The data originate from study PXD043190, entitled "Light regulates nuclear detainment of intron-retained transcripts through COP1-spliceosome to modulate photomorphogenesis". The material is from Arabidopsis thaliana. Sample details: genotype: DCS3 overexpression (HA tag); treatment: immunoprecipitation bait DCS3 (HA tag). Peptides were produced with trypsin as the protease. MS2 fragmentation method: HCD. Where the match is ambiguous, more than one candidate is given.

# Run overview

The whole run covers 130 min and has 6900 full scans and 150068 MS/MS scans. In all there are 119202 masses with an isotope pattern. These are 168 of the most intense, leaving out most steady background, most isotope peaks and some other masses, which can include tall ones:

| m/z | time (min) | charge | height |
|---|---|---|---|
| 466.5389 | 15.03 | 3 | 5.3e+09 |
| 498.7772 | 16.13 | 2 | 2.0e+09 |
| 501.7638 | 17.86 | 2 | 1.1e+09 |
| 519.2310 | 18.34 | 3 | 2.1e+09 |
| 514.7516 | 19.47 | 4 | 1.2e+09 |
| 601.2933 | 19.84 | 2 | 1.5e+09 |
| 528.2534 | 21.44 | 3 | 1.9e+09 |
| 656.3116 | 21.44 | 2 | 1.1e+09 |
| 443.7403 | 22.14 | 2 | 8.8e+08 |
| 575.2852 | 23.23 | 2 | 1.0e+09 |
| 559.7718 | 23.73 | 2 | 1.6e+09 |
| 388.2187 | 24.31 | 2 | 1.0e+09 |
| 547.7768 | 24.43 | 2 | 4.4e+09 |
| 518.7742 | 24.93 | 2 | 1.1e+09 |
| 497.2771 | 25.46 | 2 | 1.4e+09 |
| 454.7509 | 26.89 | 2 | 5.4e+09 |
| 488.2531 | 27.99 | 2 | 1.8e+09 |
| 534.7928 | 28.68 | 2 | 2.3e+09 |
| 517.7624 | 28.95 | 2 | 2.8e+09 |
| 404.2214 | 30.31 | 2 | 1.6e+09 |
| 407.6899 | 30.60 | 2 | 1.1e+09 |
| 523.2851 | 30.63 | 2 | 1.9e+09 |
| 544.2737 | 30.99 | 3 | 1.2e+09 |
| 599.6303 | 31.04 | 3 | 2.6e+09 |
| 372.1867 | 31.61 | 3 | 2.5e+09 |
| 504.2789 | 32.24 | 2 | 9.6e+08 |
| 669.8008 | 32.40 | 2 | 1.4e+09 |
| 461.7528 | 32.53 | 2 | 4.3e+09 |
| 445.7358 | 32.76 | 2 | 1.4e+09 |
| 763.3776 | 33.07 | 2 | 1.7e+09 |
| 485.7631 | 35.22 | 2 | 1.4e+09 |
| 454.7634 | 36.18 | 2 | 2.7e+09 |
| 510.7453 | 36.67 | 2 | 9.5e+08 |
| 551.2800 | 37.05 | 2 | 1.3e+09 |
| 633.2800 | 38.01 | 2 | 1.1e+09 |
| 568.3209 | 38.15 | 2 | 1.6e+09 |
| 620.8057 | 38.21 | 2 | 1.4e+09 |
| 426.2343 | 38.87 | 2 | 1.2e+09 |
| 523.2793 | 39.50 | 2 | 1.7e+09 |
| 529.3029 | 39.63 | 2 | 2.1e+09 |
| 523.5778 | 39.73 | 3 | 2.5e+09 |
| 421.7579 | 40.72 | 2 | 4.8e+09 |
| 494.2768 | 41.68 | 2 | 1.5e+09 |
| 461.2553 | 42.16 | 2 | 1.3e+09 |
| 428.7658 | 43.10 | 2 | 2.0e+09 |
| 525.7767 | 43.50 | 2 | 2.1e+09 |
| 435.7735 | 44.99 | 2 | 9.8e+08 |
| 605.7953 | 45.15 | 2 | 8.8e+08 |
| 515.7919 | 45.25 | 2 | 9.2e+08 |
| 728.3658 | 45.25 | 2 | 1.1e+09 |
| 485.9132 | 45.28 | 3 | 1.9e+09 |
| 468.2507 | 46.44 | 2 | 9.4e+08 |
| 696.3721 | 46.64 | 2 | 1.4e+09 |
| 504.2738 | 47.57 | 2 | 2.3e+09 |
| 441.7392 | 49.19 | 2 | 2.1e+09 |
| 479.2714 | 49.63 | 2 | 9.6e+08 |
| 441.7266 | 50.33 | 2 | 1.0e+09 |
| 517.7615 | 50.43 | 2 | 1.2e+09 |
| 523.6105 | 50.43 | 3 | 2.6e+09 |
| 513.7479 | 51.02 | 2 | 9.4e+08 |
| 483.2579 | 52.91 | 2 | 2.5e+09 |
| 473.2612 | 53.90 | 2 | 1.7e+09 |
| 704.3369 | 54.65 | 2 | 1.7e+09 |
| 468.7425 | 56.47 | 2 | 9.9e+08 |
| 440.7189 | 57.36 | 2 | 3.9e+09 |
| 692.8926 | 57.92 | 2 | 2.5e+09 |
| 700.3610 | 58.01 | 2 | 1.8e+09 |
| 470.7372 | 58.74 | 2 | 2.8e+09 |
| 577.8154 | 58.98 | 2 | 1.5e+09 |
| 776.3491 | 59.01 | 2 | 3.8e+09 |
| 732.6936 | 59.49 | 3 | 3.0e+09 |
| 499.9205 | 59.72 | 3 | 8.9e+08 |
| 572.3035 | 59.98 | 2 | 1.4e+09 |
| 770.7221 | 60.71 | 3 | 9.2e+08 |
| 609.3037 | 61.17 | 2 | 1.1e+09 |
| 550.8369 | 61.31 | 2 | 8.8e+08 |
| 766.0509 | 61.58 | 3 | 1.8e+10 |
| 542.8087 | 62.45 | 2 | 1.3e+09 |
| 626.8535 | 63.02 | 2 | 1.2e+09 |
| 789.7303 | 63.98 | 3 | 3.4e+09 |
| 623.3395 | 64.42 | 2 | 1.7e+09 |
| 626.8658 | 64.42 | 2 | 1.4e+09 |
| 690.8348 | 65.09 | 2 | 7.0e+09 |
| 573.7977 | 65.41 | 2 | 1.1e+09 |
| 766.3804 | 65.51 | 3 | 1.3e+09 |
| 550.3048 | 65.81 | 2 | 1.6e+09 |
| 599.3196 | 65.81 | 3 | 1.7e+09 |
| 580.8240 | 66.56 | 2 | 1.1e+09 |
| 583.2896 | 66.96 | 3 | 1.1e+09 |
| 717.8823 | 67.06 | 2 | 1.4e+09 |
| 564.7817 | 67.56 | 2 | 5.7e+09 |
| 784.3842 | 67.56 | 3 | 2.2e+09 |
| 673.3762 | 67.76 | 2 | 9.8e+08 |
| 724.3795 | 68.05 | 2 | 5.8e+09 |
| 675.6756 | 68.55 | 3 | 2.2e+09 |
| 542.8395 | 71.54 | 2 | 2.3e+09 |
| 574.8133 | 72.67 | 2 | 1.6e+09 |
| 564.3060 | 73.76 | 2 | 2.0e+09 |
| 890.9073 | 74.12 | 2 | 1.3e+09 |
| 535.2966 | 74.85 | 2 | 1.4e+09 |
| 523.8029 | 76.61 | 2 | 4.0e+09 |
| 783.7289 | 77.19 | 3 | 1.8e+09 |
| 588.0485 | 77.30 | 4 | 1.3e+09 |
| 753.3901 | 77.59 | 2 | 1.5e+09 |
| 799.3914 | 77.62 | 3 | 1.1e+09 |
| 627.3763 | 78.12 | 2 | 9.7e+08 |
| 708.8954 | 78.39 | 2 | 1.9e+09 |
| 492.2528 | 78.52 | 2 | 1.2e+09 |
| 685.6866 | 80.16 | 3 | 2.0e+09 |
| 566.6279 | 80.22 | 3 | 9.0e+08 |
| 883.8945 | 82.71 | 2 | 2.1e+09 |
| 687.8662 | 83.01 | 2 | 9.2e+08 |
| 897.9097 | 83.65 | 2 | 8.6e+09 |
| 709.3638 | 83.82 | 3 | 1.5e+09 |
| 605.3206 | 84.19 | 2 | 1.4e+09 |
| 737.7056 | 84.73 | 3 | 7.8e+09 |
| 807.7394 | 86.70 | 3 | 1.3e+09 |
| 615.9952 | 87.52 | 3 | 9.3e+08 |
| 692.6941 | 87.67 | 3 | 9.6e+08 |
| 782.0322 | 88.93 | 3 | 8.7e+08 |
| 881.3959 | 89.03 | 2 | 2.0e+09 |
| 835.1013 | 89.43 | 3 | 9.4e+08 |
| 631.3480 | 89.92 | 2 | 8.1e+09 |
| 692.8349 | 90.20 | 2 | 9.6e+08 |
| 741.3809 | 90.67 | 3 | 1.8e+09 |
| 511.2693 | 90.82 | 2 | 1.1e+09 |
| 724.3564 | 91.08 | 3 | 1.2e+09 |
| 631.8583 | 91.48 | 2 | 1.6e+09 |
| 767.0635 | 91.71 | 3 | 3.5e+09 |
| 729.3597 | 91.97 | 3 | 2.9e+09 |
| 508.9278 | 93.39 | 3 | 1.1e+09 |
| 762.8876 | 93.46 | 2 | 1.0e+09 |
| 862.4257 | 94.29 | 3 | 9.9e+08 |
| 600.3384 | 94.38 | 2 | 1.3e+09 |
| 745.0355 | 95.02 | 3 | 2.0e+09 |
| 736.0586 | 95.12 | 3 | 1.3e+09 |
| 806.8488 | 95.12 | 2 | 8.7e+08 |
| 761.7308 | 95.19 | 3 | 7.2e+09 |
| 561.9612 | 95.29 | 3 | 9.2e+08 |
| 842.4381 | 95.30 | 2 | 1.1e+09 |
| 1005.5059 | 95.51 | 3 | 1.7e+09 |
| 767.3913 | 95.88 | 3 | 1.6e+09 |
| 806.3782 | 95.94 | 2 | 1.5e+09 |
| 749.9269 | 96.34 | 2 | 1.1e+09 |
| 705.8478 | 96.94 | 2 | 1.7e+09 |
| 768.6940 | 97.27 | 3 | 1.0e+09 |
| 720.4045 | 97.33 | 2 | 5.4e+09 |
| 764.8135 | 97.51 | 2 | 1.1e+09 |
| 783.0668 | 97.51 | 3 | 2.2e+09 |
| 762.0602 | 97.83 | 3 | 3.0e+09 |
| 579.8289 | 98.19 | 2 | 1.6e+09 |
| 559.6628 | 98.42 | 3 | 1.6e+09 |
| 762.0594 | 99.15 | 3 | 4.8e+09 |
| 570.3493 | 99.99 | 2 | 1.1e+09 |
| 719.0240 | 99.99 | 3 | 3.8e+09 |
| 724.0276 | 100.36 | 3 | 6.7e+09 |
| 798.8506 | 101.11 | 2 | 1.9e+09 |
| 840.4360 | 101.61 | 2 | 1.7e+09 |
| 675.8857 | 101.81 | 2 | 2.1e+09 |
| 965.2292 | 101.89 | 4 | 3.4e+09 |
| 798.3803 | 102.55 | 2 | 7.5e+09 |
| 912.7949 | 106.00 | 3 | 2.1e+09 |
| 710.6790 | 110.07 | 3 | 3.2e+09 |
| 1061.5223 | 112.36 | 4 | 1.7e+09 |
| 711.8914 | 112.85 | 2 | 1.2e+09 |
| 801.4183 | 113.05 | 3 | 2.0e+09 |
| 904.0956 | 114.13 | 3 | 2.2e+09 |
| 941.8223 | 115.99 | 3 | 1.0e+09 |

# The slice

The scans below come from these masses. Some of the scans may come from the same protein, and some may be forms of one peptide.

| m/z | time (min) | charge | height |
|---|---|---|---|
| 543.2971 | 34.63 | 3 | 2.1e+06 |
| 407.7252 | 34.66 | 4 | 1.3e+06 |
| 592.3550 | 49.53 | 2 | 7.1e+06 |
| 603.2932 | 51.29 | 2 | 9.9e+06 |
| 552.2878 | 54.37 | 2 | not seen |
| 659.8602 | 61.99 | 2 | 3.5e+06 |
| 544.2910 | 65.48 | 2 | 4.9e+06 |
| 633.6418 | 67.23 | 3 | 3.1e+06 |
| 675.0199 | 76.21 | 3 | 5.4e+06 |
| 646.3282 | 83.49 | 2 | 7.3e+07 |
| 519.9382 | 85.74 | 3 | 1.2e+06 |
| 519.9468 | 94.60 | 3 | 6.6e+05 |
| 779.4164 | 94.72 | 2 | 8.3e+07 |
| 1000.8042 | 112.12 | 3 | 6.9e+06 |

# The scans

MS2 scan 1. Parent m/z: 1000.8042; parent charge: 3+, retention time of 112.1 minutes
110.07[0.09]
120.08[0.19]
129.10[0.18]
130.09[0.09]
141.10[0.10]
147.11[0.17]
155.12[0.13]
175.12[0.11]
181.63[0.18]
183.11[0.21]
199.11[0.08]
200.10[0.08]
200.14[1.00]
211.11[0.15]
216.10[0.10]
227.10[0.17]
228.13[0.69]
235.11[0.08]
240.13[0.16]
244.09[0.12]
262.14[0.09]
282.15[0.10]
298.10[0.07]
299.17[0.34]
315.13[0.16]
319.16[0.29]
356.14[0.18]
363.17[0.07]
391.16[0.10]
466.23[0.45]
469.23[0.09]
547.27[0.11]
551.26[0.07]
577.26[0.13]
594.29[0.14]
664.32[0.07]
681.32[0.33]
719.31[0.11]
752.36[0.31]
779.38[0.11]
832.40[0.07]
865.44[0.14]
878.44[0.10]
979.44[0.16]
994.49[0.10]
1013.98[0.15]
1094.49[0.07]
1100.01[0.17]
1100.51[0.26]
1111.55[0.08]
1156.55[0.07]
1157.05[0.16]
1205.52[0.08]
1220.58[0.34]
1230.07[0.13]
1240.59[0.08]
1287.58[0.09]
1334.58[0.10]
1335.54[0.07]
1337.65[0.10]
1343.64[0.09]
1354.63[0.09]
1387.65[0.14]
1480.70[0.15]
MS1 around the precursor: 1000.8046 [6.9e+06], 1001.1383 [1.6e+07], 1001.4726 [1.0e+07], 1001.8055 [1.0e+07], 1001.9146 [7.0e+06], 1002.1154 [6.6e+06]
Proposed peptides:
1. NLAQDFLGDFGARDPYPEEIASQFGDK | 99%
Source protein: Probable pterin-4-alpha-carbinolamine dehydratase, chloroplastic (ATP1, Q9LU63)
Identified fragments:
110.07[0.09] unassigned
120.08[0.19] immonium F
129.10[0.18] y1-H2O+
130.09[0.09] y1-NH3+
141.10[0.10] unassigned
147.11[0.17] y1+
155.12[0.13] unassigned
175.12[0.11] unassigned
181.63[0.18] unassigned
183.11[0.21] unassigned
199.11[0.08] int. PE-CO
200.10[0.08] int. AQ
200.14[1.00] a2+
211.11[0.15] b2-NH3+
216.10[0.10] int. SQ
227.10[0.17] int. PE
228.13[0.69] b2+
235.11[0.08] unassigned
240.13[0.16] unassigned
244.09[0.12] int. QD
262.14[0.09] y2+
282.15[0.10] b3-NH3+
298.10[0.07] unassigned
299.17[0.34] b3+
315.13[0.16] int. AQD
319.16[0.29] y3+
356.14[0.18] int. PEE
363.17[0.07] int. SQF
391.16[0.10] int. QDF
466.23[0.45] y4+
469.23[0.09] int. PEEI
547.27[0.11] unassigned
551.26[0.07] unassigned
577.26[0.13] y5-NH3+
594.29[0.14] y5+
664.32[0.07] unassigned
681.32[0.33] y6+
719.31[0.11] unassigned
752.36[0.31] y7+
779.38[0.11] unassigned
832.40[0.07] unassigned
865.44[0.14] y8+
878.44[0.10] unassigned
979.44[0.16] unassigned
994.49[0.10] y9+
1013.98[0.15] y18++
1094.49[0.07] unassigned
1100.01[0.17] y20++
1100.51[0.26] y20++ iso1
1111.55[0.08] unassigned
1156.55[0.07] y21++
1157.05[0.16] y21++ iso1
1205.52[0.08] unassigned
1220.58[0.34] y11+
1230.07[0.13] y22++
1240.59[0.08] unassigned
1287.58[0.09] y23++
1334.58[0.10] unassigned
1335.54[0.07] unassigned
1337.65[0.10] unassigned
1343.64[0.09] unassigned
1354.63[0.09] unassigned
1387.65[0.14] unassigned
1480.70[0.15] y13+

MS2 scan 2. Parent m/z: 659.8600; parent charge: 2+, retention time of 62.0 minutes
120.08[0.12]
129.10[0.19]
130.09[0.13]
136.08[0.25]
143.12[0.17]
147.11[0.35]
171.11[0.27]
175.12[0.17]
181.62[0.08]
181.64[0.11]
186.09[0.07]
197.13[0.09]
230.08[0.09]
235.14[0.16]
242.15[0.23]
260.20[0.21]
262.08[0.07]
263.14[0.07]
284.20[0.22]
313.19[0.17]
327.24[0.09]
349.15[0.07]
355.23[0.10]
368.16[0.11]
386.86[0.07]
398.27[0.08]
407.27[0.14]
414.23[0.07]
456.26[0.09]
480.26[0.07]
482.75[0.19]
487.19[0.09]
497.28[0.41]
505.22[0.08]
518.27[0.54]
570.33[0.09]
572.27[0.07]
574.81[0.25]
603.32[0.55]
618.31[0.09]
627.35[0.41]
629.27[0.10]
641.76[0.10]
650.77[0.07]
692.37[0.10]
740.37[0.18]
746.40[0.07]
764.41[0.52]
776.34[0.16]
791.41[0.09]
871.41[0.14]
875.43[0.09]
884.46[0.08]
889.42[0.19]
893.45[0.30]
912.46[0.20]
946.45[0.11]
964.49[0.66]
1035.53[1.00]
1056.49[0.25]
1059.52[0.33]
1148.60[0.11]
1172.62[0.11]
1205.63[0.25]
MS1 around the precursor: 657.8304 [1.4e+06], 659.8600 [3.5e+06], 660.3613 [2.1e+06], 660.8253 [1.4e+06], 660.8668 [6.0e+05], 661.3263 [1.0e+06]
Proposed peptides:
1. IGIAAEHGYFLK | 99%
Source protein: Probable alpha,alpha-trehalose-phosphate synthase [UDP-forming] 7 (TPS7, Q9LMI0)
Identified fragments:
120.08[0.12] immonium F
129.10[0.19] y1-H2O+
130.09[0.13] y1-NH3+
136.08[0.25] immonium Y
143.12[0.17] a2+
147.11[0.35] y1+
171.11[0.27] b2+
175.12[0.17] unassigned
181.62[0.08] unassigned
181.64[0.11] unassigned
186.09[0.07] unassigned
197.13[0.09] unassigned
230.08[0.09] unassigned
235.14[0.16] unassigned
242.15[0.23] int. GIA
260.20[0.21] y2+
262.08[0.07] unassigned
263.14[0.07] unassigned
284.20[0.22] b3+
313.19[0.17] int. GIAA
327.24[0.09] a4+
349.15[0.07] unassigned
355.23[0.10] b4+
368.16[0.11] int. GYF
386.86[0.07] unassigned
398.27[0.08] unassigned
407.27[0.14] y3+
414.23[0.07] unassigned
456.26[0.09] unassigned
480.26[0.07] unassigned
482.75[0.19] y8++
487.19[0.09] unassigned
497.28[0.41] unassigned
505.22[0.08] int. HGYF
518.27[0.54] y9++
570.33[0.09] y4+
572.27[0.07] unassigned
574.81[0.25] y10++
603.32[0.55] y11++
618.31[0.09] unassigned
627.35[0.41] y5+
629.27[0.10] unassigned
641.76[0.10] unassigned
650.77[0.07] unassigned
692.37[0.10] b7+
740.37[0.18] unassigned
746.40[0.07] unassigned
764.41[0.52] y6+
776.34[0.16] unassigned
791.41[0.09] unassigned
871.41[0.14] unassigned
875.43[0.09] unassigned
884.46[0.08] a9+
889.42[0.19] unassigned
893.45[0.30] y7+
912.46[0.20] b9+
946.45[0.11] unassigned
964.49[0.66] y8+
1035.53[1.00] y9+
1056.49[0.25] unassigned
1059.52[0.33] b10+
1148.60[0.11] y10+
1172.62[0.11] unassigned
1205.63[0.25] y11+

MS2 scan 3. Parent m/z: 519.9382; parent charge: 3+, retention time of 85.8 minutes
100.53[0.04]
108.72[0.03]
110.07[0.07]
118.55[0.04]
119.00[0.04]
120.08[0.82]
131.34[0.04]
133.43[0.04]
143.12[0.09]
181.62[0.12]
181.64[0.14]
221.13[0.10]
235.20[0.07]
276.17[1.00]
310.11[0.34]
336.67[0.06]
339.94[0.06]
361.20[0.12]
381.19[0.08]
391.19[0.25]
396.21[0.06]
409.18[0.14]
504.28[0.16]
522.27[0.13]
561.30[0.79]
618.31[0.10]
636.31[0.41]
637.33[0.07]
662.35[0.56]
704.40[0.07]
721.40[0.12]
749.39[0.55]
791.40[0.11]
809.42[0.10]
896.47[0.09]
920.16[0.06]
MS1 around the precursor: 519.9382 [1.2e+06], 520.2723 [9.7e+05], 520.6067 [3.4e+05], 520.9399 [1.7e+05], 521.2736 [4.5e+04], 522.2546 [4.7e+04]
Proposed peptides:
1. GDHVLGGLFTGIDTR | 99%
Source protein: 2-isopropylmalate synthase 1, chloroplastic (IPMS1, Q9LPR4) (or a close relative)
Identified fragments:
100.53[0.04] unassigned
108.72[0.03] unassigned
110.07[0.07] immonium H
118.55[0.04] unassigned
119.00[0.04] unassigned
120.08[0.82] immonium F
131.34[0.04] unassigned
133.43[0.04] unassigned
143.12[0.09] unassigned
181.62[0.12] unassigned
181.64[0.14] unassigned
221.13[0.10] unassigned
235.20[0.07] unassigned
276.17[1.00] y2+
310.11[0.34] b3+
336.67[0.06] unassigned
339.94[0.06] unassigned
361.20[0.12] unassigned
381.19[0.08] a4+
391.19[0.25] y3+
396.21[0.06] y7-H2O++
409.18[0.14] b4+
504.28[0.16] y4+
522.27[0.13] b5+
561.30[0.79] y5+
618.31[0.10] b7-H2O+
636.31[0.41] b7+
637.33[0.07] unassigned
662.35[0.56] y6+
704.40[0.07] unassigned
721.40[0.12] a8+
749.39[0.55] b8+
791.40[0.11] y7-H2O+
809.42[0.10] y7+
896.47[0.09] b9+
920.16[0.06] unassigned

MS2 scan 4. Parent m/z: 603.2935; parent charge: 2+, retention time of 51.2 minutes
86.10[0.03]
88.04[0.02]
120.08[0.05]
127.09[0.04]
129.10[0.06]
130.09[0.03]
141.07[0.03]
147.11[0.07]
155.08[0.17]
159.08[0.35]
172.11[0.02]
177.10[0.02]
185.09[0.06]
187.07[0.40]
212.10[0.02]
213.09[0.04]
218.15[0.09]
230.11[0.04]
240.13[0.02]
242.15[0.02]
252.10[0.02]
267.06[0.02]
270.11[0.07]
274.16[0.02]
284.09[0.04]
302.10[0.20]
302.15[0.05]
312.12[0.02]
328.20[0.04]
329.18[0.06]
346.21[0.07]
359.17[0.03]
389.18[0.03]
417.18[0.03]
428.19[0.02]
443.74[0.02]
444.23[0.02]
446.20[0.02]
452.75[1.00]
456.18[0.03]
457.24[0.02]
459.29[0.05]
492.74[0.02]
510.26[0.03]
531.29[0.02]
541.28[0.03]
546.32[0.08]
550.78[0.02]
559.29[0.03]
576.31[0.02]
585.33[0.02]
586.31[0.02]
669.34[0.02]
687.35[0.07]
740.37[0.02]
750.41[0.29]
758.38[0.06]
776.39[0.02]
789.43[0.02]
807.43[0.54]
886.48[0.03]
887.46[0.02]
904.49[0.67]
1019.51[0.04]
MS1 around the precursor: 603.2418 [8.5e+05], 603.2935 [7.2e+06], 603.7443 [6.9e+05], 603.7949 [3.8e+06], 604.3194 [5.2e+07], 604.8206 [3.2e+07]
Proposed peptides:
1. DADPGFGSLQAK | 99%
Source protein: Probable alpha,alpha-trehalose-phosphate synthase [UDP-forming] 7 (TPS7, Q9LMI0)
Identified fragments:
86.10[0.03] immonium L/I
88.04[0.02] a1+
120.08[0.05] immonium F
127.09[0.04] int. PG-CO
129.10[0.06] y1-H2O+
130.09[0.03] y1-NH3+
141.07[0.03] unassigned
147.11[0.07] y1+
155.08[0.17] int. PG
159.08[0.35] a2+
172.11[0.02] unassigned
177.10[0.02] unassigned
185.09[0.06] int. DP-CO
187.07[0.40] b2+
212.10[0.02] unassigned
213.09[0.04] int. DP
218.15[0.09] y2+
230.11[0.04] unassigned
240.13[0.02] unassigned
242.15[0.02] int. LQ
252.10[0.02] unassigned
267.06[0.02] unassigned
270.11[0.07] int. DPG
274.16[0.02] unassigned
284.09[0.04] b3-H2O+
302.10[0.20] b3+
302.15[0.05] int. PGF
312.12[0.02] unassigned
328.20[0.04] y3-H2O+
329.18[0.06] y3-NH3+
346.21[0.07] y3+
359.17[0.03] int. PGFG
389.18[0.03] unassigned
417.18[0.03] int. DPGF
428.19[0.02] unassigned
443.74[0.02] y9-H2O++
444.23[0.02] y9-NH3++
446.20[0.02] int. PGFGS
452.75[1.00] y9++
456.18[0.03] b5+
457.24[0.02] unassigned
459.29[0.05] y4+
492.74[0.02] unassigned
510.26[0.03] y10++
531.29[0.02] unassigned
541.28[0.03] unassigned
546.32[0.08] y5+
550.78[0.02] unassigned
559.29[0.03] int. PGFGSL
576.31[0.02] unassigned
585.33[0.02] y6-H2O+
586.31[0.02] y6-NH3+
669.34[0.02] unassigned
687.35[0.07] unassigned
740.37[0.02] unassigned
750.41[0.29] y7+
758.38[0.06] unassigned
776.39[0.02] unassigned
789.43[0.02] y8-H2O+
807.43[0.54] y8+
886.48[0.03] y9-H2O+
887.46[0.02] y9-NH3+
904.49[0.67] y9+
1019.51[0.04] y10+

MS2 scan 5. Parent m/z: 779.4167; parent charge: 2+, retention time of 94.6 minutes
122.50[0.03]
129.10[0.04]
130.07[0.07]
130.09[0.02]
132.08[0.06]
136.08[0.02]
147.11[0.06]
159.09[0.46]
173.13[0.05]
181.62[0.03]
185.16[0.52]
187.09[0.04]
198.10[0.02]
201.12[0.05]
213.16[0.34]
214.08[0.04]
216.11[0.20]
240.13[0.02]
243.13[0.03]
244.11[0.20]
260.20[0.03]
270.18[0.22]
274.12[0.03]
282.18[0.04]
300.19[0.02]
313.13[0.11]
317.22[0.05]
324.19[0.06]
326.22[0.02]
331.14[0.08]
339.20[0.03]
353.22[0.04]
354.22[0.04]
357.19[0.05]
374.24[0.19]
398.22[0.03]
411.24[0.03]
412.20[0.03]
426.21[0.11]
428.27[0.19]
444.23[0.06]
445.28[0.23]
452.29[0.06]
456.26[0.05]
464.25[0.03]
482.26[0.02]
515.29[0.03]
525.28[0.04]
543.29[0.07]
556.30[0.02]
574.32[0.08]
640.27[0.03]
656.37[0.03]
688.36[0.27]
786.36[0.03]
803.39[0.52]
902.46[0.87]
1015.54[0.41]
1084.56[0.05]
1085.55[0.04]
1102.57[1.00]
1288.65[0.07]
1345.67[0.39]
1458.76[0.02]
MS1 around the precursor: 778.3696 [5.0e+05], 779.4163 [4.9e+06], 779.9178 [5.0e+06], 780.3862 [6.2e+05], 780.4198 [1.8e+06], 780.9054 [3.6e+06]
Proposed peptides:
1. VLGWSIVDNEAGGLK | 99%
Source protein: Probable pterin-4-alpha-carbinolamine dehydratase, chloroplastic (ATP1, Q9LU63)
Identified fragments:
122.50[0.03] unassigned
129.10[0.04] y1-H2O+
130.07[0.07] unassigned
130.09[0.02] y1-NH3+
132.08[0.06] unassigned
136.08[0.02] unassigned
147.11[0.06] y1+
159.09[0.46] immonium W
173.13[0.05] int. SI-CO
181.62[0.03] unassigned
185.16[0.52] a2+
187.09[0.04] unassigned
198.10[0.02] unassigned
201.12[0.05] int. SI
213.16[0.34] b2+
214.08[0.04] unassigned
216.11[0.20] int. GW-CO
240.13[0.02] unassigned
243.13[0.03] unassigned
244.11[0.20] int. GW
260.20[0.03] y2+
270.18[0.22] b3+
274.12[0.03] int. WS
282.18[0.04] unassigned
300.19[0.02] y3-NH3+
313.13[0.11] int. GWS-H2O
317.22[0.05] y3+
324.19[0.06] unassigned
326.22[0.02] unassigned
331.14[0.08] int. GWS
339.20[0.03] unassigned
353.22[0.04] unassigned
354.22[0.04] unassigned
357.19[0.05] int. LGW
374.24[0.19] y4+
398.22[0.03] unassigned
411.24[0.03] unassigned
412.20[0.03] unassigned
426.21[0.11] unassigned
428.27[0.19] a4+
444.23[0.06] int. LGWS
445.28[0.23] y5+
452.29[0.06] unassigned
456.26[0.05] b4+
464.25[0.03] unassigned
482.26[0.02] unassigned
515.29[0.03] a5+
525.28[0.04] b5-H2O+
543.29[0.07] b5+
556.30[0.02] y6-H2O+
574.32[0.08] y6+
640.27[0.03] unassigned
656.37[0.03] b6+
688.36[0.27] y7+
786.36[0.03] y8-NH3+
803.39[0.52] y8+
902.46[0.87] y9+
1015.54[0.41] y10+
1084.56[0.05] y11-H2O+
1085.55[0.04] y11-NH3+
1102.57[1.00] y11+
1288.65[0.07] y12+
1345.67[0.39] y13+
1458.76[0.02] y14+

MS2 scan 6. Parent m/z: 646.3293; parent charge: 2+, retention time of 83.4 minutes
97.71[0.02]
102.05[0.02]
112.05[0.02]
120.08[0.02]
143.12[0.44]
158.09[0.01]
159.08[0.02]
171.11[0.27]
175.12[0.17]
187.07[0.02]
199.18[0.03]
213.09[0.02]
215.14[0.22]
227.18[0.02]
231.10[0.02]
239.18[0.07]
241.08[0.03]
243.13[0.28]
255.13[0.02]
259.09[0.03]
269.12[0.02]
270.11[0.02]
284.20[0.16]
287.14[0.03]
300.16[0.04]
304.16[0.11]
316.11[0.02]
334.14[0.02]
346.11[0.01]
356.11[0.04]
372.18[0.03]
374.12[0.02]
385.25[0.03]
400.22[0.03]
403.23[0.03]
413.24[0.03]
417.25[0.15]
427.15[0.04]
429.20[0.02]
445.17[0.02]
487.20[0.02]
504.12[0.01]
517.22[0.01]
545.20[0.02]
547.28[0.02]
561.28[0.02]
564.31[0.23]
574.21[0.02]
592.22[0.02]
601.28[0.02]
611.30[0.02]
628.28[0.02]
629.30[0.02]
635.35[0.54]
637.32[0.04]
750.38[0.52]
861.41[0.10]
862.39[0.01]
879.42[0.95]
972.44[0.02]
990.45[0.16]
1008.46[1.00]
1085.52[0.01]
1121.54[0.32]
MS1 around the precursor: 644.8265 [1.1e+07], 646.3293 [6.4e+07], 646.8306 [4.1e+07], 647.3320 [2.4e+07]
Proposed peptides: unassigned

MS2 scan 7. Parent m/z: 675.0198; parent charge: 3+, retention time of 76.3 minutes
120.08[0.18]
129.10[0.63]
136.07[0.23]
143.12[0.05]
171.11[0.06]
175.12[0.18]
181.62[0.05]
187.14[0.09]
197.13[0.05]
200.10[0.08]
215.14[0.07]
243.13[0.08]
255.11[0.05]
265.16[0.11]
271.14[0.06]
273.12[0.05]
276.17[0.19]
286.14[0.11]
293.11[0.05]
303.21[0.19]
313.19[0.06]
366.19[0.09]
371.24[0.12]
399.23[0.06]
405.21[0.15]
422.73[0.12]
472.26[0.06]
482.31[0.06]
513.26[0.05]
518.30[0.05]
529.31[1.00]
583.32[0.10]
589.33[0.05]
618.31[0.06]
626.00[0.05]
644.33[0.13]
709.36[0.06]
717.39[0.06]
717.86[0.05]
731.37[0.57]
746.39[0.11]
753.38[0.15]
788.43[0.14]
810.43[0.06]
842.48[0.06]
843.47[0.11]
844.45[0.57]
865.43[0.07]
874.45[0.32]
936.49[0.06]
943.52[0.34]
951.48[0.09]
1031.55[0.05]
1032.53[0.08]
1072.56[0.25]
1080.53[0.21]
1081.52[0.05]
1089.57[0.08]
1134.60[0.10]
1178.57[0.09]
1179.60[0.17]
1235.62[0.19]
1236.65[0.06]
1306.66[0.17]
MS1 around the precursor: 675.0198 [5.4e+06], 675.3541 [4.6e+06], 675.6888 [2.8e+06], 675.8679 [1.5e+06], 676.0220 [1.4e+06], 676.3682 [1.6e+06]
Proposed peptides:
1. FKELAQAYEVLSDPEKR | 99%
Source protein: Chaperone protein dnaJ 3 (ATJ3, Q94AW8) (or a close relative)
Identified fragments:
120.08[0.18] immonium F
129.10[0.63] unassigned
136.07[0.23] immonium Y
143.12[0.05] unassigned
171.11[0.06] unassigned
175.12[0.18] y1+
181.62[0.05] unassigned
187.14[0.09] unassigned
197.13[0.05] unassigned
200.10[0.08] int. AQ
215.14[0.07] int. EL-CO
243.13[0.08] int. EL
255.11[0.05] unassigned
265.16[0.11] y4++
271.14[0.06] int. AQA
273.12[0.05] unassigned
276.17[0.19] b2+
286.14[0.11] unassigned
293.11[0.05] int. YE
303.21[0.19] y2+
313.19[0.06] int. LAQ
366.19[0.09] y6++
371.24[0.12] unassigned
399.23[0.06] unassigned
405.21[0.15] b3+
422.73[0.12] y7++
472.26[0.06] y8++
482.31[0.06] unassigned
513.26[0.05] unassigned
518.30[0.05] b4+
529.31[1.00] y4+
583.32[0.10] unassigned
589.33[0.05] b5+
618.31[0.06] y10++
626.00[0.05] y16+++
644.33[0.13] y5+
709.36[0.06] y12-NH3++
717.39[0.06] b6+
717.86[0.05] y12++
731.37[0.57] y6+
746.39[0.11] unassigned
753.38[0.15] y13++
788.43[0.14] b7+
810.43[0.06] unassigned
842.48[0.06] unassigned
843.47[0.11] unassigned
844.45[0.57] y7+
865.43[0.07] y15-H2O++
874.45[0.32] y15++
936.49[0.06] unassigned
943.52[0.34] y8+
951.48[0.09] b8+
1031.55[0.05] unassigned
1032.53[0.08] unassigned
1072.56[0.25] y9+
1080.53[0.21] b9+
1081.52[0.05] unassigned
1089.57[0.08] unassigned
1134.60[0.10] unassigned
1178.57[0.09] unassigned
1179.60[0.17] b10+
1235.62[0.19] y10+
1236.65[0.06] unassigned
1306.66[0.17] y11+

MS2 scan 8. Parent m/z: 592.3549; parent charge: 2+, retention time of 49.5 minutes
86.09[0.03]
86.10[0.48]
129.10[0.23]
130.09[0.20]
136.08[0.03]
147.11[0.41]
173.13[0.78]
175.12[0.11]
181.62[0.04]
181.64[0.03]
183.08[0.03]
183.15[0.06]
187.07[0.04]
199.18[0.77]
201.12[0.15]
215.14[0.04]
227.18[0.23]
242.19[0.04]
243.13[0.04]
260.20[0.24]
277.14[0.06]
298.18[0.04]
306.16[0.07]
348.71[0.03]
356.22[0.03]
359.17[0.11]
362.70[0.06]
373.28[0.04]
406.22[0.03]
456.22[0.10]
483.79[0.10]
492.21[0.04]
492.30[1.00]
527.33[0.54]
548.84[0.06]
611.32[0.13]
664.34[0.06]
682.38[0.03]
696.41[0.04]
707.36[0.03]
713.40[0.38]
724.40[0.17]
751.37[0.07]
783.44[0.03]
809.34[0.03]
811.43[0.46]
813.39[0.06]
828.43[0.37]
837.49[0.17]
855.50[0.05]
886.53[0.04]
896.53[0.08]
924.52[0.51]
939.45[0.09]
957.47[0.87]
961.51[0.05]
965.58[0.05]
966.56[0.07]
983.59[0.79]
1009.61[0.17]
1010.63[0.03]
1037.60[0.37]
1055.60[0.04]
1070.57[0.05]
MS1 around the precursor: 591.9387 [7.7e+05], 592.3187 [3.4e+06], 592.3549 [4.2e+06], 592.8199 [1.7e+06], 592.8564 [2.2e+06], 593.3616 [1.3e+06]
Proposed peptides:
1. SLPVREEILK | 99%
Source protein: Probable alpha,alpha-trehalose-phosphate synthase [UDP-forming] 7 (TPS7, Q9LMI0)
Identified fragments:
86.09[0.03] unassigned
86.10[0.48] immonium L/I
129.10[0.23] y1-H2O+
130.09[0.20] y1-NH3+
136.08[0.03] unassigned
147.11[0.41] y1+
173.13[0.78] a2+
175.12[0.11] unassigned
181.62[0.04] unassigned
181.64[0.03] unassigned
183.08[0.03] unassigned
183.15[0.06] unassigned
187.07[0.04] unassigned
199.18[0.77] unassigned
201.12[0.15] b2+
215.14[0.04] int. EI-CO
227.18[0.23] unassigned
242.19[0.04] y2-H2O+
243.13[0.04] int. EI
260.20[0.24] y2+
277.14[0.06] unassigned
298.18[0.04] b3+
306.16[0.07] unassigned
348.71[0.03] unassigned
356.22[0.03] unassigned
359.17[0.11] unassigned
362.70[0.06] unassigned
373.28[0.04] y3+
406.22[0.03] b7++
456.22[0.10] unassigned
483.79[0.10] y8-NH3++
492.21[0.04] unassigned
492.30[1.00] y8++
527.33[0.54] unassigned
548.84[0.06] y9++
611.32[0.13] int. PVREE
664.34[0.06] unassigned
682.38[0.03] b6+
696.41[0.04] unassigned
707.36[0.03] unassigned
713.40[0.38] unassigned
724.40[0.17] int. PVREEI
751.37[0.07] unassigned
783.44[0.03] a7+
809.34[0.03] unassigned
811.43[0.46] b7+
813.39[0.06] unassigned
828.43[0.37] unassigned
837.49[0.17] unassigned
855.50[0.05] unassigned
886.53[0.04] y7+
896.53[0.08] a8+
924.52[0.51] b8+
939.45[0.09] unassigned
957.47[0.87] unassigned
961.51[0.05] unassigned
965.58[0.05] y8-H2O+
966.56[0.07] y8-NH3+
983.59[0.79] y8+
1009.61[0.17] a9+
1010.63[0.03] unassigned
1037.60[0.37] b9+
1055.60[0.04] unassigned
1070.57[0.05] unassigned
Looks chimeric with: LIEDGEPLAAR [z=2] - y1+ 175.12, b2+ 227.18, b3+ 356.22, y5+ 527.33, y7+ 713.40, y8+ 828.43, y9+ 957.47

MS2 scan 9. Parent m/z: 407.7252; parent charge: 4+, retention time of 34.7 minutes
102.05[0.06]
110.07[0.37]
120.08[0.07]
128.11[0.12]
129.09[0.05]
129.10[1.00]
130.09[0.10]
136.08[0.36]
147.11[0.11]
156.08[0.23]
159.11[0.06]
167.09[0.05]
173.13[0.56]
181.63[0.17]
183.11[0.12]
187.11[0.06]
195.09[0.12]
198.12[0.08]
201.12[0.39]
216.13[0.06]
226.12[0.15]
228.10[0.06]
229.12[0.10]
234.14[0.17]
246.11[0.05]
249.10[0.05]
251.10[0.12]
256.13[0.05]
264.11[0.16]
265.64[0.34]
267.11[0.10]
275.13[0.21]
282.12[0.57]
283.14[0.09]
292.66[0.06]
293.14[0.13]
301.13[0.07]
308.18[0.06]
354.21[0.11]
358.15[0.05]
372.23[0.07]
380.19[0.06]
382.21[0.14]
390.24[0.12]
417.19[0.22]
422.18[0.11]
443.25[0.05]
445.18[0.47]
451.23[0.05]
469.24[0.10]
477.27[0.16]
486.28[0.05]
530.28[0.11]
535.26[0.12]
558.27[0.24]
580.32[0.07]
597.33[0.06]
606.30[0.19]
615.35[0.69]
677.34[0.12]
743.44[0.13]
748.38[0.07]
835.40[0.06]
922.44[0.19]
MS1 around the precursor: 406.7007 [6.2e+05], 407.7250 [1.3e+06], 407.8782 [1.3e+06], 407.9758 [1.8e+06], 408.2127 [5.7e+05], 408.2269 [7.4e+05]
Proposed peptides:
1. SGHYIVEVKPQGVSK | 99%
Source protein: Probable alpha,alpha-trehalose-phosphate synthase [UDP-forming] 7 (TPS7, Q9LMI0)
Identified fragments:
102.05[0.06] immonium E
110.07[0.37] immonium H
120.08[0.07] unassigned
128.11[0.12] unassigned
129.09[0.05] unassigned
129.10[1.00] y1-H2O+
130.09[0.10] y1-NH3+
136.08[0.36] immonium Y
147.11[0.11] y1+
156.08[0.23] unassigned
159.11[0.06] unassigned
167.09[0.05] unassigned
173.13[0.56] unassigned
181.63[0.17] unassigned
183.11[0.12] unassigned
187.11[0.06] y4-NH3++
195.09[0.12] unassigned
198.12[0.08] unassigned
201.12[0.39] unassigned
216.13[0.06] y2-H2O+
226.12[0.15] unassigned
228.10[0.06] unassigned
229.12[0.10] unassigned
234.14[0.17] y2+
246.11[0.05] unassigned
249.10[0.05] unassigned
251.10[0.12] unassigned
256.13[0.05] unassigned
264.11[0.16] b3-H2O+
265.64[0.34] unassigned
267.11[0.10] unassigned
275.13[0.21] unassigned
282.12[0.57] b3+
283.14[0.09] int. PQG
292.66[0.06] unassigned
293.14[0.13] unassigned
301.13[0.07] unassigned
308.18[0.06] y6++
354.21[0.11] int. KPQ
358.15[0.05] int. GHY
372.23[0.07] y7++
380.19[0.06] unassigned
382.21[0.14] int. PQGV
390.24[0.12] y4+
417.19[0.22] a4+
422.18[0.11] unassigned
443.25[0.05] unassigned
445.18[0.47] b4+
451.23[0.05] unassigned
469.24[0.10] int. PQGVS
477.27[0.16] y9-H2O++
486.28[0.05] y9++
530.28[0.11] a5+
535.26[0.12] unassigned
558.27[0.24] b5+
580.32[0.07] unassigned
597.33[0.06] y6-H2O+
606.30[0.19] unassigned
615.35[0.69] y6+
677.34[0.12] unassigned
743.44[0.13] y7+
748.38[0.07] unassigned
835.40[0.06] unassigned
922.44[0.19] unassigned

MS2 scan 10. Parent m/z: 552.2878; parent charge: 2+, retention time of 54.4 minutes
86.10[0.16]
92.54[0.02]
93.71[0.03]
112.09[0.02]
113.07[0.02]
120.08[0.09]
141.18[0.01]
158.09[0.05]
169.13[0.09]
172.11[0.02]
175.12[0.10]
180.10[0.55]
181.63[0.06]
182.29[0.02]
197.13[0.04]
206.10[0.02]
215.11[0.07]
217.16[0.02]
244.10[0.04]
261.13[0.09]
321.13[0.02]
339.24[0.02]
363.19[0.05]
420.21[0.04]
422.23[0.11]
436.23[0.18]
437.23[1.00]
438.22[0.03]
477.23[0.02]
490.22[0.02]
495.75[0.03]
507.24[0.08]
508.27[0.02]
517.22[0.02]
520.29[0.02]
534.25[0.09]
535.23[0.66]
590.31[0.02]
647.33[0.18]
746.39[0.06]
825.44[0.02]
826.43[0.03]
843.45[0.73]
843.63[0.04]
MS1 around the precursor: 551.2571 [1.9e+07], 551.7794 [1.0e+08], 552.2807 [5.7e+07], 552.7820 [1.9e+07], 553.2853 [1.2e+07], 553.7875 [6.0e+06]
Proposed peptides:
1. IM[Oxidation]PVGINMGR | 99%
Source protein: Probable alpha,alpha-trehalose-phosphate synthase [UDP-forming] 7 (TPS7, Q9LMI0)
Identified fragments:
86.10[0.16] immonium L/I
92.54[0.02] unassigned
93.71[0.03] unassigned
112.09[0.02] immonium R-NH3
113.07[0.02] unassigned
120.08[0.09] unassigned
141.18[0.01] unassigned
158.09[0.05] y1-NH3+
169.13[0.09] unassigned
172.11[0.02] unassigned
175.12[0.10] y1+
180.10[0.55] unassigned
181.63[0.06] unassigned
182.29[0.02] unassigned
197.13[0.04] b2-CH4SO+
206.10[0.02] unassigned
215.11[0.07] y2-NH3+
217.16[0.02] unassigned
244.10[0.04] unassigned
261.13[0.09] b2+
321.13[0.02] unassigned
339.24[0.02] unassigned
363.19[0.05] unassigned
420.21[0.04] unassigned
422.23[0.11] y8++
436.23[0.18] unassigned
437.23[1.00] unassigned
438.22[0.03] unassigned
477.23[0.02] y4+
490.22[0.02] unassigned
495.75[0.03] y9++
507.24[0.08] unassigned
508.27[0.02] unassigned
517.22[0.02] unassigned
520.29[0.02] unassigned
534.25[0.09] unassigned
535.23[0.66] unassigned
590.31[0.02] y5+
647.33[0.18] y6+
746.39[0.06] y7+
825.44[0.02] unassigned
826.43[0.03] y8-NH3+
843.45[0.73] y8+
843.63[0.04] unassigned

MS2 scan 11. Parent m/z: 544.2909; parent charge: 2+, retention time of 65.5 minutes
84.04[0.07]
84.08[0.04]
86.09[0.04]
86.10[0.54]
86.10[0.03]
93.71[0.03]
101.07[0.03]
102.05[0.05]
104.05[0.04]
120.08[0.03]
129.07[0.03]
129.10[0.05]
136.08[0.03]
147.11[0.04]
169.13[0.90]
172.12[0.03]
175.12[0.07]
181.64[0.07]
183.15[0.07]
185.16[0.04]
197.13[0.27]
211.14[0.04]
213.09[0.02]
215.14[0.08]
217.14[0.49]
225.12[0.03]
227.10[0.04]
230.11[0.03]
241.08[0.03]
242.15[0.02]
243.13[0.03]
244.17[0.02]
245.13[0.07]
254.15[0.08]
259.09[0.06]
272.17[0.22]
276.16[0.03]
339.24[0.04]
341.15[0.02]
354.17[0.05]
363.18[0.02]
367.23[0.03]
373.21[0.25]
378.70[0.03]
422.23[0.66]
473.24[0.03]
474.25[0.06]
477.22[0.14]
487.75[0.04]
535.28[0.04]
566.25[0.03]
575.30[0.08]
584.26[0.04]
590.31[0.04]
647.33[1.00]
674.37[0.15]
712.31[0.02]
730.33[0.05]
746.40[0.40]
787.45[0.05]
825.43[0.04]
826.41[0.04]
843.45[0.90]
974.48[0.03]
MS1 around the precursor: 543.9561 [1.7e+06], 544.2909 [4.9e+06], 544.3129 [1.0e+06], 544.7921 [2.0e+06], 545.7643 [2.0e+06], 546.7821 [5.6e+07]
Against scan 10, this peptide measures about 15.99 Da lighter. Recurring here: that scan's y1+, y4+, y5+, y6+, y7+, y8+ and y8++. Moved by the same mass, divided by the ion's charge: that scan's b2+ to 245.13, y9++ to 487.75.
Proposed peptides:
1. IMPVGINMGR | 99%
Source protein: Probable alpha,alpha-trehalose-phosphate synthase [UDP-forming] 7 (TPS7, Q9LMI0)
Identified fragments:
84.04[0.07] unassigned
84.08[0.04] unassigned
86.09[0.04] unassigned
86.10[0.54] immonium L/I
86.10[0.03] unassigned
93.71[0.03] unassigned
101.07[0.03] unassigned
102.05[0.05] unassigned
104.05[0.04] immonium M
120.08[0.03] unassigned
129.07[0.03] unassigned
129.10[0.05] unassigned
136.08[0.03] unassigned
147.11[0.04] unassigned
169.13[0.90] int. PV-CO
172.12[0.03] unassigned
175.12[0.07] y1+
181.64[0.07] unassigned
183.15[0.07] unassigned
185.16[0.04] unassigned
197.13[0.27] int. PV
211.14[0.04] unassigned
213.09[0.02] unassigned
215.14[0.08] unassigned
217.14[0.49] a2+
225.12[0.03] unassigned
227.10[0.04] unassigned
230.11[0.03] unassigned
241.08[0.03] unassigned
242.15[0.02] unassigned
243.13[0.03] unassigned
244.17[0.02] unassigned
245.13[0.07] b2+
254.15[0.08] int. PVG
259.09[0.06] unassigned
272.17[0.22] unassigned
276.16[0.03] unassigned
339.24[0.04] unassigned
341.15[0.02] unassigned
354.17[0.05] unassigned
363.18[0.02] y3+
367.23[0.03] int. PVGI
373.21[0.25] unassigned
378.70[0.03] unassigned
422.23[0.66] y8++
473.24[0.03] unassigned
474.25[0.06] unassigned
477.22[0.14] y4+
487.75[0.04] y9++
535.28[0.04] precursor-H2O++
566.25[0.03] unassigned
575.30[0.08] unassigned
584.26[0.04] unassigned
590.31[0.04] y5+
647.33[1.00] y6+
674.37[0.15] unassigned
712.31[0.02] unassigned
730.33[0.05] unassigned
746.40[0.40] y7+
787.45[0.05] unassigned
825.43[0.04] unassigned
826.41[0.04] unassigned
843.45[0.90] y8+
974.48[0.03] y9+

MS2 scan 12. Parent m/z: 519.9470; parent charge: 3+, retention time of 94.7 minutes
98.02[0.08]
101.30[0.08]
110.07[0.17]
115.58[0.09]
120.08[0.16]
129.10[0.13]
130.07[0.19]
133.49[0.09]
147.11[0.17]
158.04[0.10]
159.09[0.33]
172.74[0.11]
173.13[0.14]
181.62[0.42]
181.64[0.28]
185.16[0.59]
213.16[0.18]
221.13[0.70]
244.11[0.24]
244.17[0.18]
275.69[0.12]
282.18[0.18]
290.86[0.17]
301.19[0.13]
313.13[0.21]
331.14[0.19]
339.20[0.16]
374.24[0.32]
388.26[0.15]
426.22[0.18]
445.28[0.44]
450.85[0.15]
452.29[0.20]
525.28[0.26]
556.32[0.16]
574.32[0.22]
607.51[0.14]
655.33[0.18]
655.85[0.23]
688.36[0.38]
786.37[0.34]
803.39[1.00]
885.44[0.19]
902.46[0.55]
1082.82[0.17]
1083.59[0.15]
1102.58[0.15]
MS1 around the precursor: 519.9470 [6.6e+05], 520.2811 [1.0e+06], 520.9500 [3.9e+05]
The same neutral mass as scan 5, in a different charge state and at about the same time. Shared peaks include scan 5's y1+, y4+, y5+, y6+, y7+, y8+, y9+ and y11+.
Proposed peptides:
1. VLGWSIVDNEAGGLK | 99%
Source protein: Probable pterin-4-alpha-carbinolamine dehydratase, chloroplastic (ATP1, Q9LU63)
Identified fragments:
98.02[0.08] unassigned
101.30[0.08] unassigned
110.07[0.17] unassigned
115.58[0.09] unassigned
120.08[0.16] unassigned
129.10[0.13] y1-H2O+
130.07[0.19] unassigned
133.49[0.09] unassigned
147.11[0.17] y1+
158.04[0.10] unassigned
159.09[0.33] immonium W
172.74[0.11] unassigned
173.13[0.14] unassigned
181.62[0.42] unassigned
181.64[0.28] unassigned
185.16[0.59] a2+
213.16[0.18] b2+
221.13[0.70] unassigned
244.11[0.24] int. GW
244.17[0.18] unassigned
275.69[0.12] unassigned
282.18[0.18] unassigned
290.86[0.17] unassigned
301.19[0.13] unassigned
313.13[0.21] unassigned
331.14[0.19] int. GWS
339.20[0.16] unassigned
374.24[0.32] y4+
388.26[0.15] unassigned
426.22[0.18] unassigned
445.28[0.44] y5+
450.85[0.15] unassigned
452.29[0.20] unassigned
525.28[0.26] b5-H2O+
556.32[0.16] unassigned
574.32[0.22] y6+
607.51[0.14] unassigned
655.33[0.18] unassigned
655.85[0.23] unassigned
688.36[0.38] y7+
786.37[0.34] y8-NH3+
803.39[1.00] y8+
885.44[0.19] y9-NH3+
902.46[0.55] y9+
1082.82[0.17] unassigned
1083.59[0.15] unassigned
1102.58[0.15] y11+

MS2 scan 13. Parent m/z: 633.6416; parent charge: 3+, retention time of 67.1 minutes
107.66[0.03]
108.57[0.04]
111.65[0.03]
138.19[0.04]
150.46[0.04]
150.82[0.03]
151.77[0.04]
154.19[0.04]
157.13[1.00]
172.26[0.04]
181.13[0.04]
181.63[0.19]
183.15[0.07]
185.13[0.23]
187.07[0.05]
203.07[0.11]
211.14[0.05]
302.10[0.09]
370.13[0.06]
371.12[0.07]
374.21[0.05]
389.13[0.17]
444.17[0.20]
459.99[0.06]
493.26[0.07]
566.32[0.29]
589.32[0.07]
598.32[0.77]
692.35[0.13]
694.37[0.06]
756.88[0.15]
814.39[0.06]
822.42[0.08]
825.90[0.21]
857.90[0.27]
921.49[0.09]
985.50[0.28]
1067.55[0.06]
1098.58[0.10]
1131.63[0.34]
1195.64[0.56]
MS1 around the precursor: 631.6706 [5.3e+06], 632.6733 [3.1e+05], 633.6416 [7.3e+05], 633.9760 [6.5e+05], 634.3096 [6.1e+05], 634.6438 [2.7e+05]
Proposed peptides:
1. AISDEGMPIYQRPFM[Oxidation]K | 99%
Source protein: Chaperone protein dnaJ 3 (ATJ3, Q94AW8) (or a close relative)
Identified fragments:
107.66[0.03] unassigned
108.57[0.04] unassigned
111.65[0.03] unassigned
138.19[0.04] unassigned
150.46[0.04] unassigned
150.82[0.03] unassigned
151.77[0.04] unassigned
154.19[0.04] unassigned
157.13[1.00] a2+
172.26[0.04] unassigned
181.13[0.04] unassigned
181.63[0.19] unassigned
183.15[0.07] int. PI-CO
185.13[0.23] b2+
187.07[0.05] int. EG
203.07[0.11] int. SD
211.14[0.05] int. PI
302.10[0.09] unassigned
370.13[0.06] unassigned
371.12[0.07] unassigned
374.21[0.05] int. PIY
389.13[0.17] int. SDEG
444.17[0.20] unassigned
459.99[0.06] unassigned
493.26[0.07] unassigned
566.32[0.29] y9-CH4SO++
589.32[0.07] unassigned
598.32[0.77] y9++
692.35[0.13] y11++
694.37[0.06] y5+
756.88[0.15] y12++
814.39[0.06] y13++
822.42[0.08] y6+
825.90[0.21] y14-CH4SO++
857.90[0.27] y14++
921.49[0.09] unassigned
985.50[0.28] y7+
1067.55[0.06] unassigned
1098.58[0.10] y8+
1131.63[0.34] y9-CH4SO+
1195.64[0.56] y9+

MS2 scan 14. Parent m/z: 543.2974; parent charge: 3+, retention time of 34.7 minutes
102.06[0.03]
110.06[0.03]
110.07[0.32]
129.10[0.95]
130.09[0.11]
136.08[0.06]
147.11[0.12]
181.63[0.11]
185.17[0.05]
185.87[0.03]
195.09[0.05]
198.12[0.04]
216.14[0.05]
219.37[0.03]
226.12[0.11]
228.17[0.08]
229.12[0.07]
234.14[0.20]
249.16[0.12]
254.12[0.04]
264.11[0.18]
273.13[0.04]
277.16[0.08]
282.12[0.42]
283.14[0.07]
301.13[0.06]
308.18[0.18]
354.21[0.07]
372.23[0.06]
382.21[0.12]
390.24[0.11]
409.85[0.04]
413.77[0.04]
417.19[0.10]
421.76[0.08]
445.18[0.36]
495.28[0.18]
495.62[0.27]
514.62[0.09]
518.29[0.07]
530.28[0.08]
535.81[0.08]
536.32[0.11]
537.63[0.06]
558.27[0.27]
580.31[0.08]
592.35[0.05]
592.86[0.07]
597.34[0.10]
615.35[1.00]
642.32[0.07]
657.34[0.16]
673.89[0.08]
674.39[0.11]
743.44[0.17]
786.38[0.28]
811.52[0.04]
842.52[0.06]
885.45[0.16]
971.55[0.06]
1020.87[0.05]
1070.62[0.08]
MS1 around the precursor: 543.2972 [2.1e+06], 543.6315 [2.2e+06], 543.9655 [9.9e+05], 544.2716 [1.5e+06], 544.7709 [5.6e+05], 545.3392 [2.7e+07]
Same neutral mass as scan 9, in a different charge state and at about the same time. The peaks in common include scan 9's b5+, y1+, y2+, y4+, y6+, y6++, y7+ and y7++.
Proposed peptides:
1. SGHYIVEVKPQGVSK | 99%
Source protein: Probable alpha,alpha-trehalose-phosphate synthase [UDP-forming] 7 (TPS7, Q9LMI0)
Identified fragments:
102.06[0.03] immonium E
110.06[0.03] unassigned
110.07[0.32] immonium H
129.10[0.95] y1-H2O+
130.09[0.11] y1-NH3+
136.08[0.06] immonium Y
147.11[0.12] y1+
181.63[0.11] unassigned
185.17[0.05] unassigned
185.87[0.03] unassigned
195.09[0.05] int. GH
198.12[0.04] int. PQ-CO
216.14[0.05] y2-H2O+
219.37[0.03] unassigned
226.12[0.11] int. PQ
228.17[0.08] int. VK
229.12[0.07] int. VE
234.14[0.20] y2+
249.16[0.12] int. YI-CO
254.12[0.04] a3+
264.11[0.18] b3-H2O+
273.13[0.04] unassigned
277.16[0.08] int. YI
282.12[0.42] b3+
283.14[0.07] int. PQG
301.13[0.06] int. HY
308.18[0.18] y6++
354.21[0.07] unassigned
372.23[0.06] y7++
382.21[0.12] int. PQGV
390.24[0.11] y4+
409.85[0.04] unassigned
413.77[0.04] unassigned
417.19[0.10] a4+
421.76[0.08] y8++
445.18[0.36] b4+
495.28[0.18] y13+++
495.62[0.27] y13+++ iso1
514.62[0.09] unassigned
518.29[0.07] y5+
530.28[0.08] a5+
535.81[0.08] y10++
536.32[0.11] unassigned
537.63[0.06] precursor-NH3+++
558.27[0.27] b5+
580.31[0.08] unassigned
592.35[0.05] y11++
592.86[0.07] unassigned
597.34[0.10] y6-H2O+
615.35[1.00] y6+
642.32[0.07] unassigned
657.34[0.16] b6+
673.89[0.08] y12++
674.39[0.11] y12++ iso1
743.44[0.17] y7+
786.38[0.28] b7+
811.52[0.04] unassigned
842.52[0.06] y8+
885.45[0.16] b8+
971.55[0.06] y9+
1020.87[0.05] unassigned
1070.62[0.08] y10+

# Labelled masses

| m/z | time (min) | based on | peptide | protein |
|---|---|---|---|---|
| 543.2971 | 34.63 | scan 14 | SGHYIVEVKPQGVSK | TPS7 |
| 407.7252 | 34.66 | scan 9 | SGHYIVEVKPQGVSK | TPS7 |
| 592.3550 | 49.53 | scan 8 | SLPVREEILK | TPS7 |
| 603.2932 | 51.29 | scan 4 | DADPGFGSLQAK | TPS7 |
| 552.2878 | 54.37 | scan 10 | IM[Oxidation]PVGINMGR | TPS7 |
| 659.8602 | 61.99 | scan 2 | IGIAAEHGYFLK | TPS7 |
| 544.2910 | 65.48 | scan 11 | IMPVGINMGR | TPS7 |
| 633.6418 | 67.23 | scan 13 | AISDEGMPIYQRPFM[Oxidation]K | ATJ3 (or a close relative) |
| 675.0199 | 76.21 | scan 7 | FKELAQAYEVLSDPEKR | ATJ3 (or a close relative) |
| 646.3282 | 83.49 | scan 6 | unassigned | - |
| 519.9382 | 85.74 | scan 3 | GDHVLGGLFTGIDTR | IPMS1 (or a close relative) |
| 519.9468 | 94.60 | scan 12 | VLGWSIVDNEAGGLK | ATP1 |
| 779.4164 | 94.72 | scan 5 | VLGWSIVDNEAGGLK | ATP1 |
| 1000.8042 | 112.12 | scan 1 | NLAQDFLGDFGARDPYPEEIASQFGDK | ATP1 |

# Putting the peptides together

- Scans 1, 5 and 12: 2 peptides of Probable pterin-4-alpha-carbinolamine dehydratase, chloroplastic (ATP1, Q9LU63). These scans cover residues 52-78 and 126-140 of its 220 residues.
- Scans 2, 4, 8, 9, 10, 11 and 14: 5 peptides of Probable alpha,alpha-trehalose-phosphate synthase [UDP-forming] 7 (TPS7, Q9LMI0). These scans cover residues 239-248, 299-308, 646-657, 708-719 and 738-752 of its 851 residues.
- Scans 7 and 13: 2 peptides of Chaperone protein dnaJ 3 (ATJ3, Q94AW8). These scans cover residues 52-68 and 316-331 of its 420 residues. Each could also come from a close relative.